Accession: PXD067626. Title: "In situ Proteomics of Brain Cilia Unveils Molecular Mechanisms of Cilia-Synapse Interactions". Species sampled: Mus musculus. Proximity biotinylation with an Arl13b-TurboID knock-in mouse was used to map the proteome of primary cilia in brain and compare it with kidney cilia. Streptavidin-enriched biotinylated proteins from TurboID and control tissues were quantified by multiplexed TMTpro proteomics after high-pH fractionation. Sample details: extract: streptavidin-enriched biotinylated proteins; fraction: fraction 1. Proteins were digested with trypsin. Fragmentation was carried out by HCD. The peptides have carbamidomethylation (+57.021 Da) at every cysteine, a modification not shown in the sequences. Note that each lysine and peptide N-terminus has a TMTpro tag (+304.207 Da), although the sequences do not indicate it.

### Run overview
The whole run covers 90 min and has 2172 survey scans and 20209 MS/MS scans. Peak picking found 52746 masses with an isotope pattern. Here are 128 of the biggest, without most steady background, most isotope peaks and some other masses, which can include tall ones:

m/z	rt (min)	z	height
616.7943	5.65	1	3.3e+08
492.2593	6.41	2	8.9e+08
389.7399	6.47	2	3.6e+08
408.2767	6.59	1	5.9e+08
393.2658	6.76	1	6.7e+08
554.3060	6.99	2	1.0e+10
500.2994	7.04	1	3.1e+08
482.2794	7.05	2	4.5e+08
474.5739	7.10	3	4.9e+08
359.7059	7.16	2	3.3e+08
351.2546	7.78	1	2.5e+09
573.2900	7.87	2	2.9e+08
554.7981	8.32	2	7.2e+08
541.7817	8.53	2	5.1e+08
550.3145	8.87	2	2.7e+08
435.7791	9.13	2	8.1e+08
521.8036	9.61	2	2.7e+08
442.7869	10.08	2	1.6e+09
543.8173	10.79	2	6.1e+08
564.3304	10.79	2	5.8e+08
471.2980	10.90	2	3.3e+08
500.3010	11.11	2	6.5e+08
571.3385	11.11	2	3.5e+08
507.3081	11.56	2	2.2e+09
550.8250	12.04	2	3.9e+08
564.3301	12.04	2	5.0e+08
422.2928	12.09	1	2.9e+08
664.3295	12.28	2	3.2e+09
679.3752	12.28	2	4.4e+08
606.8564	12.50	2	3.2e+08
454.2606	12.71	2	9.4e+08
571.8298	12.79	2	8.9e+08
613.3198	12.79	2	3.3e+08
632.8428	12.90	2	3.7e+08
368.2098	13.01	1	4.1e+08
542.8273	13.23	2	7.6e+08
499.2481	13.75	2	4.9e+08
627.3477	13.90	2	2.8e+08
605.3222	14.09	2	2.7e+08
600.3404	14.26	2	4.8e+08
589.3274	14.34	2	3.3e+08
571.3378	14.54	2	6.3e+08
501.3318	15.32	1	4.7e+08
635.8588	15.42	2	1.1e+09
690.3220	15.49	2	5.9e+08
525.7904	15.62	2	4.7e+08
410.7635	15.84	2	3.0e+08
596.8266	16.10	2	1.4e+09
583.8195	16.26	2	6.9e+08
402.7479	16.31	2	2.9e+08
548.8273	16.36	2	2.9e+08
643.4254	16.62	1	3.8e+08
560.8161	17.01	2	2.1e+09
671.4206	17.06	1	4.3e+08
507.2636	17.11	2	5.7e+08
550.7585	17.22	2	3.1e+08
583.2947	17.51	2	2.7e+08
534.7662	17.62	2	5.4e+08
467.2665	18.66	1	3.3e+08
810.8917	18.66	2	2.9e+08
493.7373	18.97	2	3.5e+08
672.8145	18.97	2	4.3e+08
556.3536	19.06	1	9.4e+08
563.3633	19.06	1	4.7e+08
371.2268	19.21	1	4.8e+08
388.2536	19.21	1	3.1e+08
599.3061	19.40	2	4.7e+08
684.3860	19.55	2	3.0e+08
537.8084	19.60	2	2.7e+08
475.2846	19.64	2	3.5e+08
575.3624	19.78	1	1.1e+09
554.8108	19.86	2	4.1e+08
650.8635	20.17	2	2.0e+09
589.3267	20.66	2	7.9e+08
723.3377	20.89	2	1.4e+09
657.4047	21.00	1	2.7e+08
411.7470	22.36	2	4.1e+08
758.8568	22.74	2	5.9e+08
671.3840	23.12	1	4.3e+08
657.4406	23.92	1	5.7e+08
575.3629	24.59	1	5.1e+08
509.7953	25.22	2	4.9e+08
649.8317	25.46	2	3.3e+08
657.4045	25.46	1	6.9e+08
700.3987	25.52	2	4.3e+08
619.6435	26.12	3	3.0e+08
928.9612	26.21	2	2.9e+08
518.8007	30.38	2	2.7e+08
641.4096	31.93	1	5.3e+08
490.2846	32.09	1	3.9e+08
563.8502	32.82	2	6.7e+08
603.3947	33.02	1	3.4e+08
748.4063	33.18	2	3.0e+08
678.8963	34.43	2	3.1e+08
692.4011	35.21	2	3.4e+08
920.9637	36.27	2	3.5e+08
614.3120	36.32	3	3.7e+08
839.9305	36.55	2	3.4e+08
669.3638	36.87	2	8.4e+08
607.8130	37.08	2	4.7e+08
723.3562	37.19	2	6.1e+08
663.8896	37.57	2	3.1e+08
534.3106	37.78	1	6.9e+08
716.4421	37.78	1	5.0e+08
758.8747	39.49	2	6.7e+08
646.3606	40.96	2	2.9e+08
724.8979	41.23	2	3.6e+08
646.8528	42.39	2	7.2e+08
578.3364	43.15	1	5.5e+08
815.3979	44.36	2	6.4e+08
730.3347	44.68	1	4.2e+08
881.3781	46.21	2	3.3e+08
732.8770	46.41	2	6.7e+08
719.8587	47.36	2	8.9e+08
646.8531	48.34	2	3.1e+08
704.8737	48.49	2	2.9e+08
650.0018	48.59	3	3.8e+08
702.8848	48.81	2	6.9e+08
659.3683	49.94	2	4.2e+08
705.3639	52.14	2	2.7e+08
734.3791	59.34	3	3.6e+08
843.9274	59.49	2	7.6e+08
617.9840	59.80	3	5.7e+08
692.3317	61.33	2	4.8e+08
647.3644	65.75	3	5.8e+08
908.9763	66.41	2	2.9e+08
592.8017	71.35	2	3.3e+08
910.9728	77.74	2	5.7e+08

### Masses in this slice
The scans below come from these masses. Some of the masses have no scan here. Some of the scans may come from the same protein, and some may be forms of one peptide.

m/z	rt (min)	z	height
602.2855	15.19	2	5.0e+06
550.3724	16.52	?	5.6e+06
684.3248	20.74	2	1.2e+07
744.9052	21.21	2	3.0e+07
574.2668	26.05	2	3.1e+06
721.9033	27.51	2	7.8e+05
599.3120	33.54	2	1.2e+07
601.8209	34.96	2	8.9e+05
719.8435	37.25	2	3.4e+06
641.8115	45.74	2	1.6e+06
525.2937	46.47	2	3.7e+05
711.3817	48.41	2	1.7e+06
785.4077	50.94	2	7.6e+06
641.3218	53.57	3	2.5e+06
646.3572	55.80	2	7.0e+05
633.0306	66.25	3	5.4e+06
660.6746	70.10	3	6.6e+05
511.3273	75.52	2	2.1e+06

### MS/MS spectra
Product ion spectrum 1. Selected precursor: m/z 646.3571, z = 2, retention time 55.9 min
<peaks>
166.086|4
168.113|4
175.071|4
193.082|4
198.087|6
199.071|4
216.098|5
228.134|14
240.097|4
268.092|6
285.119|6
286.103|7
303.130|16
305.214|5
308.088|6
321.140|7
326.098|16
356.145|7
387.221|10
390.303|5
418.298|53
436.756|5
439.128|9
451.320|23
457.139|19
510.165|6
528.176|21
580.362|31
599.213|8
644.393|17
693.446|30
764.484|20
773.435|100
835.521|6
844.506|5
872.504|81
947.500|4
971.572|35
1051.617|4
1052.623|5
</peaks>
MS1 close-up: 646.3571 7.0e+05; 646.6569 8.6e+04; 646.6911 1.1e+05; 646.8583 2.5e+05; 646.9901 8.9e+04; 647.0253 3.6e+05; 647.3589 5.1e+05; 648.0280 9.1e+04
Interpretation: LPEEVVQSS - almost certain, 99%
Assigned peaks: {"175.071": "y2-H2O", "193.082": "y2", "198.087": "int(QS-H2O)", "216.098": "int(QS)", "228.134": "int(VQ)", "303.130": "y3-H2O", "305.214": "tag ion", "321.140": "y3", "356.145": "int(PEE)", "390.303": "a1", "418.298": "b1", "644.393": "b3", "773.435": "b4", "844.506": "a5", "872.504": "b5", "971.572": "b6"}

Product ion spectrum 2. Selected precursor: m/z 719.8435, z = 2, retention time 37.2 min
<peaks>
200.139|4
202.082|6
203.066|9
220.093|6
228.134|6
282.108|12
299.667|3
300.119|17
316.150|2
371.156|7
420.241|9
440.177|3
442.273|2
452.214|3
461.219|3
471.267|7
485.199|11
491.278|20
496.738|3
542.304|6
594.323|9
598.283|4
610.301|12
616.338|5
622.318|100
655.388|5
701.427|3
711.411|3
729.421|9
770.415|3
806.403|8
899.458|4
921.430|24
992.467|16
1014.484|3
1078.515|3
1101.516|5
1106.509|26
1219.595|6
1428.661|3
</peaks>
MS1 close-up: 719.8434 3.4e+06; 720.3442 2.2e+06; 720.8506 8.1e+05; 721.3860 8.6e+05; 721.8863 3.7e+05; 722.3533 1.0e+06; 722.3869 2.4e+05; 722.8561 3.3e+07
Interpretation: DAMPSDANLNS - almost certain, 99%
Assigned peaks: {"200.139": "int(NL-CO)", "202.082": "y2-H2O", "203.066": "y2-NH3", "220.093": "y2", "228.134": "int(NL)", "282.108": "int(PSD-H2O)", "300.119": "int(PSD)", "316.150": "y3-NH3", "371.156": "int(PSDA)", "420.241": "b1", "485.199": "int(PSDAN)", "491.278": "b2", "594.323": "a3", "598.283": "int(PSDANL)", "622.318": "b3", "806.403": "b5", "921.430": "b6", "992.467": "b7", "1078.515": "a8", "1106.509": "b8", "1219.595": "b9"}

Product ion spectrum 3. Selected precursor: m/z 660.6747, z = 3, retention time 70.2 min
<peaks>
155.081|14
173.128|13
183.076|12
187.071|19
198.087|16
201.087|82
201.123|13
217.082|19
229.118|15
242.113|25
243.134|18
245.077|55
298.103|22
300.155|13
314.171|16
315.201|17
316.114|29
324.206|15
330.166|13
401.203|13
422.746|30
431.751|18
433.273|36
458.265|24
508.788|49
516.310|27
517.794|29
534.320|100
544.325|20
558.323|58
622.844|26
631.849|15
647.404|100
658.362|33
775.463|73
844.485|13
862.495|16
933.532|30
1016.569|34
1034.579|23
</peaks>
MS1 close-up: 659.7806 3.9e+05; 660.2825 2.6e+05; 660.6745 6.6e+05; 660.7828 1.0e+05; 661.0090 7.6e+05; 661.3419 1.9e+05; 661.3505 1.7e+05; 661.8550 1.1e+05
Interpretation: QTLQSATVEAIEADEA - highly likely, 90%
Assigned peaks: {"173.128": "int(TV-CO)", "187.071": "int(AD)", "201.087": "y2-H2O", "201.123": "int(TV)", "217.082": "int(DE-CO)", "229.118": "int(VE)", "243.134": "int(IE)", "245.077": "int(DE)", "300.155": "int(VEA)", "314.171": "int(EAI)", "316.114": "y3-H2O", "330.166": "int(TVE)", "401.203": "int(ATVE)", "433.273": "b1", "516.310": "b2-H2O", "534.320": "b2", "647.404": "b3", "775.463": "b4", "844.485": "b5-H2O", "862.495": "b5", "933.532": "b6", "1016.569": "b7-H2O", "1034.579": "b7"}

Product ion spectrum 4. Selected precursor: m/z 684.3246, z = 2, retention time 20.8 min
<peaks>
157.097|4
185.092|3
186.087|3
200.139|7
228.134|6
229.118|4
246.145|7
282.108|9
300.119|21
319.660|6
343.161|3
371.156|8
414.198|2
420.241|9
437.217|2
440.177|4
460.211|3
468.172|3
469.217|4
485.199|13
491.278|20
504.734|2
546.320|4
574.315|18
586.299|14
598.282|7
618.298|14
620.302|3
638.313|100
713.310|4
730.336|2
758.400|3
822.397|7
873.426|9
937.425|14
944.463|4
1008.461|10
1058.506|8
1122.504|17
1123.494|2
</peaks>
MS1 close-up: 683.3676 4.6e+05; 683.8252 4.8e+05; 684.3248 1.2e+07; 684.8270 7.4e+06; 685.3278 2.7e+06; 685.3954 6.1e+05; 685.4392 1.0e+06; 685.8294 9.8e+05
Interpretation: DAM[+15.9949]PSDANLN - almost certain, 99%
Assigned peaks: {"157.097": "int(PS-CO)", "185.092": "int(PS)", "186.087": "int(AN)", "228.134": "y2-H2O", "229.118": "y2-NH3", "246.145": "y2", "282.108": "int(PSD-H2O)", "300.119": "int(PSD)", "343.161": "y3-NH3", "371.156": "int(PSDA)", "414.198": "y4-NH3", "420.241": "b1", "485.199": "int(PSDAN)", "491.278": "b2", "574.315": "b3-CH4SO", "598.282": "int(PSDANL)", "620.302": "b3-H2O", "638.313": "b3", "713.310": "y7-NH3", "730.336": "y7", "758.400": "b5-CH4SO", "822.397": "b5", "873.426": "b6-CH4SO", "937.425": "b6", "944.463": "b7-CH4SO", "1008.461": "b7", "1058.506": "b8-CH4SO", "1122.504": "b8"}

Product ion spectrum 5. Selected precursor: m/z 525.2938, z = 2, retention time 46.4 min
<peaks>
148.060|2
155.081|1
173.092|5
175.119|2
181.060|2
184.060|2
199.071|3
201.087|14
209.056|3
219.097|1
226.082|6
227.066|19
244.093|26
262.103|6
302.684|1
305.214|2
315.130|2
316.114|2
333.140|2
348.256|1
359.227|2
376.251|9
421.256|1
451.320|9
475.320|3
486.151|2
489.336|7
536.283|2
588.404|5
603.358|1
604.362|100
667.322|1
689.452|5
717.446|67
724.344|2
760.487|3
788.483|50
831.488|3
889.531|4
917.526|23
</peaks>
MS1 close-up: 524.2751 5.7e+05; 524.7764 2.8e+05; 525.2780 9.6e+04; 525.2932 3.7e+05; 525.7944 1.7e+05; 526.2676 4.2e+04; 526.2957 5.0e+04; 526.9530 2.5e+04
Interpretation: ALDIAEN - almost certain, 99%
Assigned peaks: {"173.092": "int(AE-CO)", "201.087": "int(AE)", "244.093": "y2-H2O", "262.103": "y2", "305.214": "tag ion", "315.130": "y3-H2O", "316.114": "y3-NH3", "333.140": "y3", "348.256": "a1", "376.251": "b1", "489.336": "b2", "604.362": "b3", "689.452": "a4", "717.446": "b4", "760.487": "a5", "788.483": "b5", "889.531": "a6", "917.526": "b6"}

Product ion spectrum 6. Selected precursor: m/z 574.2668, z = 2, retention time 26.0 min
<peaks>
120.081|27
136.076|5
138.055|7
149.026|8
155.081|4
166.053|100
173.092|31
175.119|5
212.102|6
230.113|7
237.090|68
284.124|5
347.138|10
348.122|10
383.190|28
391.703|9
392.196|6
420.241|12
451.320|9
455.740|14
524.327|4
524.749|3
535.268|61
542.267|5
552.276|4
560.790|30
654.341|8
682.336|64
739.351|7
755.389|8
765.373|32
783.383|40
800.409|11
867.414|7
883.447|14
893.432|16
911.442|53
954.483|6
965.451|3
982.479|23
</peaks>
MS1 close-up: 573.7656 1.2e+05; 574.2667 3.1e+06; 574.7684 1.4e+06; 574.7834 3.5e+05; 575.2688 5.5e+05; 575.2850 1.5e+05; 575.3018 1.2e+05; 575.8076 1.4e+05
Interpretation: no reliable match

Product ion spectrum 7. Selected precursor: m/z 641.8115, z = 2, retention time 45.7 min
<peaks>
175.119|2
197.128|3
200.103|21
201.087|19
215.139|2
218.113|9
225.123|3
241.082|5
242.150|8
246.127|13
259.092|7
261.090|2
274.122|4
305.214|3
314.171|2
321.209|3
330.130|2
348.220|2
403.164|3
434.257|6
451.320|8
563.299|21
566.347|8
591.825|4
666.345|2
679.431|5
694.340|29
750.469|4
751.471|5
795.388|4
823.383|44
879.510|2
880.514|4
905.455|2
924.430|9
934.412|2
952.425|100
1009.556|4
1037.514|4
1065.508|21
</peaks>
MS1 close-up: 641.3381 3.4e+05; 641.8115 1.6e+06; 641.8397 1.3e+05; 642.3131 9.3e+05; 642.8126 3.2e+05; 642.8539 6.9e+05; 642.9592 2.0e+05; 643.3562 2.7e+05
Interpretation: EEMEELQA - almost certain, 99%
Assigned peaks: {"200.103": "y2-H2O", "201.087": "y2-NH3", "218.113": "y2", "241.082": "int(EE-H2O)", "242.150": "int(LQ)", "259.092": "int(EE)", "261.090": "int(EM)", "305.214": "tag ion", "314.171": "y3-NH3", "434.257": "b1", "563.299": "b2", "666.345": "a3", "694.340": "b3", "795.388": "a4", "823.383": "b4", "924.430": "a5", "934.412": "b5-H2O", "952.425": "b5", "1037.514": "a6", "1065.508": "b6"}

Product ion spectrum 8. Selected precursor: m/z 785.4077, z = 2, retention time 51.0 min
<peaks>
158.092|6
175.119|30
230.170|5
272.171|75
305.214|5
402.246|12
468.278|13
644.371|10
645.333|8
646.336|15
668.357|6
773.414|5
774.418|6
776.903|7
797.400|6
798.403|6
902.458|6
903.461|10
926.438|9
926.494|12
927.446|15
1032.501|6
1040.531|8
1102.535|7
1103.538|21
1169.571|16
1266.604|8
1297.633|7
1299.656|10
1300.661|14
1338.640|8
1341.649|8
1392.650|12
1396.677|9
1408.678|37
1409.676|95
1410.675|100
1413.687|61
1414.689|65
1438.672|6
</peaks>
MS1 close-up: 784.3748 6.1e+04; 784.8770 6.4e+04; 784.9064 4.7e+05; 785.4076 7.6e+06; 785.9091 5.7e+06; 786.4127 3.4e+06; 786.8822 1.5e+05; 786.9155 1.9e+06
Interpretation: YAEEELEQVR - almost certain, 99%
Assigned peaks: {"158.092": "y1-NH3", "175.119": "y1", "305.214": "tag ion", "402.246": "y3", "468.278": "b1", "644.371": "y5", "668.357": "b3", "773.414": "y6", "797.400": "b4", "902.458": "y7", "926.438": "b5", "1102.535": "y9"}

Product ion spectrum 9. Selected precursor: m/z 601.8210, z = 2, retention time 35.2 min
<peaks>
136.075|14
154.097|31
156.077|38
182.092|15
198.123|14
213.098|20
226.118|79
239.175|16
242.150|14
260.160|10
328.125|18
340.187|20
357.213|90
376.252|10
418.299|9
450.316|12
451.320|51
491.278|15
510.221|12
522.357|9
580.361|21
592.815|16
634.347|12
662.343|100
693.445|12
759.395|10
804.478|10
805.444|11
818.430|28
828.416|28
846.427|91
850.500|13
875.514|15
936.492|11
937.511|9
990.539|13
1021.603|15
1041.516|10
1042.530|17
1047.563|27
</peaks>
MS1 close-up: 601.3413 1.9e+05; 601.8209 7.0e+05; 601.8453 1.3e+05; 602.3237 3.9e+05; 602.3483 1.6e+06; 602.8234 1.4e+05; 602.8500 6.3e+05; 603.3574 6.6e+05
Interpretation: AN[+0.9840]GNPSPQL - almost certain, 98%
Assigned peaks: {"198.123": "int(PQ-CO)", "226.118": "int(PQ)", "242.150": "y2-H2O", "260.160": "y2", "340.187": "y3-NH3", "357.213": "y3", "376.252": "b1", "491.278": "b2", "592.815": "prec-H2O(2+)", "634.347": "a4", "662.343": "b4", "759.395": "b5", "818.430": "a6", "828.416": "b6-H2O", "846.427": "b6"}

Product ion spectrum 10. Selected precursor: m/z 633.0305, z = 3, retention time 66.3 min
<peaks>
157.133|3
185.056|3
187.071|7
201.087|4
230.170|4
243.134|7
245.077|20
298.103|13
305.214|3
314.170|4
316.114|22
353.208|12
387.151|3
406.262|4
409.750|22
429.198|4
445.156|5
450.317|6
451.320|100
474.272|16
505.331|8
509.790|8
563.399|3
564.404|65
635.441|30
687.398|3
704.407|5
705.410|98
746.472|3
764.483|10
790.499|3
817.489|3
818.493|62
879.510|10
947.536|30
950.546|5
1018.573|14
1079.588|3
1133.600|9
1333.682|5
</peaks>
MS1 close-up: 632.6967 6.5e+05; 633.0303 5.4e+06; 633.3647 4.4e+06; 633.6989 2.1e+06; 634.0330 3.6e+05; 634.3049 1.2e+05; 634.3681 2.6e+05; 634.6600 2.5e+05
Interpretation: TVEAIEADEAIK - almost certain, 99%
Assigned peaks: {"187.071": "int(AD)", "201.087": "int(EA)", "243.134": "int(IE)", "245.077": "int(DE)", "298.103": "int(EAD-H2O)", "305.214": "tag ion", "314.170": "int(EAI)", "316.114": "int(EAD)", "387.151": "int(ADEA)", "406.262": "b1", "429.198": "int(IEAD)", "445.156": "int(EADE)", "451.320": "y1", "505.331": "b2", "564.404": "y2", "635.441": "y3", "687.398": "b4-H2O", "705.410": "b4", "746.472": "y4-H2O", "764.483": "y4", "790.499": "a5", "818.493": "b5", "879.510": "y5", "947.536": "b6", "950.546": "y6", "1018.573": "b7", "1079.588": "y7", "1133.600": "b8", "1333.682": "b10"}

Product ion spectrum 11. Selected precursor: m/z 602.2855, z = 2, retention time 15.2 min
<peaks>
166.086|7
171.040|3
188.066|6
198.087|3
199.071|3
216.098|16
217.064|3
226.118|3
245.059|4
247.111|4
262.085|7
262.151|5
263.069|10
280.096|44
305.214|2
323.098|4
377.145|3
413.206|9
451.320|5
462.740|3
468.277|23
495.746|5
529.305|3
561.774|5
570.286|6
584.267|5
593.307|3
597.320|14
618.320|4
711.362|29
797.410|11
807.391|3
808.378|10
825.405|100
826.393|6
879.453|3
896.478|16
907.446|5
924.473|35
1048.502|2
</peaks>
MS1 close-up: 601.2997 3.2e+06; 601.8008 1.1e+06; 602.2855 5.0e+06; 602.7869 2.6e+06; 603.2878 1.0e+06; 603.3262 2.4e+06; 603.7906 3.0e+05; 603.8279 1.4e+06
Interpretation: YENNVM[+15.9949]N - almost certain, 99%
Assigned peaks: {"216.098": "y2-CH4SO", "247.111": "int(VM[+15.9949])", "262.085": "y2-H2O", "263.069": "y2-NH3", "280.096": "y2", "305.214": "tag ion", "468.277": "b1", "570.286": "prec-CH4SO(2+)", "597.320": "b2", "711.362": "b3", "797.410": "a4", "807.391": "b4-H2O", "808.378": "b4-NH3", "825.405": "b4", "896.478": "a5", "907.446": "b5-NH3", "924.473": "b5"}

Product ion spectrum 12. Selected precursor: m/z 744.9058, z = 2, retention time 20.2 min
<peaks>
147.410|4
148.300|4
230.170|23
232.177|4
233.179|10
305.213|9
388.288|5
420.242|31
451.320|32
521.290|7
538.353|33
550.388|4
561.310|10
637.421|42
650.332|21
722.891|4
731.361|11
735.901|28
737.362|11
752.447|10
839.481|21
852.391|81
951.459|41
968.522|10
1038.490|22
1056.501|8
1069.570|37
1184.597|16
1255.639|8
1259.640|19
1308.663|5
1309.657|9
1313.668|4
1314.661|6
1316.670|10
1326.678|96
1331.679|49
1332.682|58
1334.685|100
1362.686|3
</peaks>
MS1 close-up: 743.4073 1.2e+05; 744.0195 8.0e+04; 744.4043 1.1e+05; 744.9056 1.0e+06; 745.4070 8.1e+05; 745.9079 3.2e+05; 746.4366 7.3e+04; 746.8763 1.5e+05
Interpretation: DTESDVSK - almost certain, 99%
Assigned peaks: {"305.213": "tag ion", "420.242": "b1", "451.320": "y1", "521.290": "b2", "538.353": "y2", "637.421": "y3", "650.332": "b3", "735.901": "prec-H2O(2+)", "737.362": "b4", "752.447": "y4", "839.481": "y5", "852.391": "b5", "951.459": "b6", "968.522": "y6", "1038.490": "b7", "1069.570": "y7"}

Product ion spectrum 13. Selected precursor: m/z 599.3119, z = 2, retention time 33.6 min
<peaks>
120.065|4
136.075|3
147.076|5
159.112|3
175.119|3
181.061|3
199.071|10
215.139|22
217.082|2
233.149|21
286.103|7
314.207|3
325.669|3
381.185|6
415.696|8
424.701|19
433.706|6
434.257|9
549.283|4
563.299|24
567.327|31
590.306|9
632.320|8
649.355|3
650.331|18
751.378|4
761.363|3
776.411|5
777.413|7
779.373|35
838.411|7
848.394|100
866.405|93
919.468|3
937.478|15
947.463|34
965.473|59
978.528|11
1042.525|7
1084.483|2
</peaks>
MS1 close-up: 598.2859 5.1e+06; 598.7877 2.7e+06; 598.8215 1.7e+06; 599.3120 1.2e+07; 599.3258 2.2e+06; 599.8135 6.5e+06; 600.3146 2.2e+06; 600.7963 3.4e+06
Interpretation: EESESVLT - almost certain, 99%
Assigned peaks: {"120.065": "y1", "199.071": "int(ES-H2O)", "215.139": "y2-H2O", "217.082": "int(ES)", "233.149": "y2", "314.207": "y3-H2O", "434.257": "b1", "563.299": "b2", "590.306": "prec-H2O(2+)", "632.320": "b3-H2O", "650.331": "b3", "751.378": "a4", "761.363": "b4-H2O", "779.373": "b4", "838.411": "a5", "848.394": "b5-H2O", "866.405": "b5", "937.478": "a6", "947.463": "b6-H2O", "965.473": "b6"}

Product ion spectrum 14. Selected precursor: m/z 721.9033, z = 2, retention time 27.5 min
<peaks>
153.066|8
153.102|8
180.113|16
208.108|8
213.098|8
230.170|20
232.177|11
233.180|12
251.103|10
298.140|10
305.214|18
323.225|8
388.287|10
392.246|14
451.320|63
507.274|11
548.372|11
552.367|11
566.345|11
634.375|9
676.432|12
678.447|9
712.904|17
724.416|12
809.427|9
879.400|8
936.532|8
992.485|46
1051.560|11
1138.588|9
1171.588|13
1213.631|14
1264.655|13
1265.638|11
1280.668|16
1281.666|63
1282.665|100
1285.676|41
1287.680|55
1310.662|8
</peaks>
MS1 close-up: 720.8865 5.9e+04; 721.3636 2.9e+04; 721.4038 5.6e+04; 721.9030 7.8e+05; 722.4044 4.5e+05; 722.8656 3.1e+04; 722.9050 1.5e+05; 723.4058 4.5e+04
Interpretation: SDEENLK - more likely than not, 80%
Assigned peaks: {"305.214": "tag ion", "392.246": "b1", "451.320": "y1", "507.274": "b2", "678.447": "y3", "712.904": "prec-H2O(2+)", "879.400": "b5", "936.532": "y5", "992.485": "b6", "1051.560": "y6"}

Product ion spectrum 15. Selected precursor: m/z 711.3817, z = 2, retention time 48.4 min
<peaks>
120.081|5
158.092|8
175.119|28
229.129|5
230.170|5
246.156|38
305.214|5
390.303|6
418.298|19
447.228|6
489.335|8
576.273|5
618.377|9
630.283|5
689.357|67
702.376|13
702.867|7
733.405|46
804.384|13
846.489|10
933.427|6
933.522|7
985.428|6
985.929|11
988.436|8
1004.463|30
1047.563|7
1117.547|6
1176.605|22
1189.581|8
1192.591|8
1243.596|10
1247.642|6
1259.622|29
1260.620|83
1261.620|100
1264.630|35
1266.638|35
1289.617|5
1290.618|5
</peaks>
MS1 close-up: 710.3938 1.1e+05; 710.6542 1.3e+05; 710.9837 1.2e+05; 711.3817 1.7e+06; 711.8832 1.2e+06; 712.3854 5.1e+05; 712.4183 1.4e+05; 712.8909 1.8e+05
Interpretation: LAEDLSNEAR - almost certain, 99%
Assigned peaks: {"158.092": "y1-NH3", "175.119": "y1", "229.129": "y2-NH3", "246.156": "y2", "305.214": "tag ion", "390.303": "a1", "418.298": "b1", "489.335": "b2", "576.273": "y5", "618.377": "b3", "689.357": "y6", "702.376": "prec-H2O(2+)", "702.867": "prec-NH3(2+)", "733.405": "b4", "804.384": "y7", "846.489": "b5", "933.427": "y8", "933.522": "b6", "1004.463": "y9", "1047.563": "b7", "1176.605": "b8", "1247.642": "b9"}

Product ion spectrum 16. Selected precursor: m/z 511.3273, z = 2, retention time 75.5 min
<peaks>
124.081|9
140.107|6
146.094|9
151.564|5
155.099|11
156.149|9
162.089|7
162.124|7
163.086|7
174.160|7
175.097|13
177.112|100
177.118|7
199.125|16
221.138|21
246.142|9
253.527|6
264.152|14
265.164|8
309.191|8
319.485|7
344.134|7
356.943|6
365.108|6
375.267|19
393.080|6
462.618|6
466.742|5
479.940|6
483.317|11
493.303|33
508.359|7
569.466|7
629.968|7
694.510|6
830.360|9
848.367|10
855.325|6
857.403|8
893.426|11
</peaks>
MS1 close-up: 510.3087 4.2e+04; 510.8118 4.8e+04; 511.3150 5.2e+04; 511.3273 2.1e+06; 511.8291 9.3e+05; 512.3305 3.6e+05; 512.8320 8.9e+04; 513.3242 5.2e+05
Interpretation: no confident match

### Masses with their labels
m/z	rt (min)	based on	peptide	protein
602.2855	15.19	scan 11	YENNVM[+15.9949]N	Ppp3ca (or a close relative)
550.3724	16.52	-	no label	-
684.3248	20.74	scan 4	DAM[+15.9949]PSDANLN	Ppp3ca
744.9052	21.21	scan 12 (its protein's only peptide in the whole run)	DTESDVSK	Ktn1 (rests on one peptide)
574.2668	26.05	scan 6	no label	-
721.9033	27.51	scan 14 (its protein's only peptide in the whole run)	SDEENLK (uncertain)	Phldb1, if the peptide is right (rests on one peptide)
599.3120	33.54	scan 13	EESESVLT	Ppp3ca (or a close relative)
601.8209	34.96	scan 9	AN[+0.9840]GNPSPQL	C2cd2l
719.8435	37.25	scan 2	DAMPSDANLNS	Ppp3ca
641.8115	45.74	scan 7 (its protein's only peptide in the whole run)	EEMEELQA	Adcy5 (or a close relative) (rests on one peptide)
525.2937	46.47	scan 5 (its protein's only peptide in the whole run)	ALDIAEN	Ahcy (rests on one peptide)
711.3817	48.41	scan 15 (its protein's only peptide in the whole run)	LAEDLSNEAR	Mrs2 (rests on one peptide)
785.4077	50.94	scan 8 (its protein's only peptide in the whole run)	YAEEELEQVR	Stim1 (rests on one peptide)
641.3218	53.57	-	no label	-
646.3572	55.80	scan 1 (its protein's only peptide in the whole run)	LPEEVVQSS	Gnpat (rests on one peptide)
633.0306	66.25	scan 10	TVEAIEADEAIK	Ppp3ca
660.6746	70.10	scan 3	QTLQSATVEAIEADEA	Ppp3ca
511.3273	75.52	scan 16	no label	-

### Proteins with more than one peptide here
- Scans 2, 3, 4, 10, 11 and 13: 6 peptides of Protein phosphatase 3 catalytic subunit alpha (Ppp3ca, P63328). These scans cover residues 324-330, 415-422, 442-459 and 488-498 of its 521 residues. 2 of the peptides could also come from a close relative.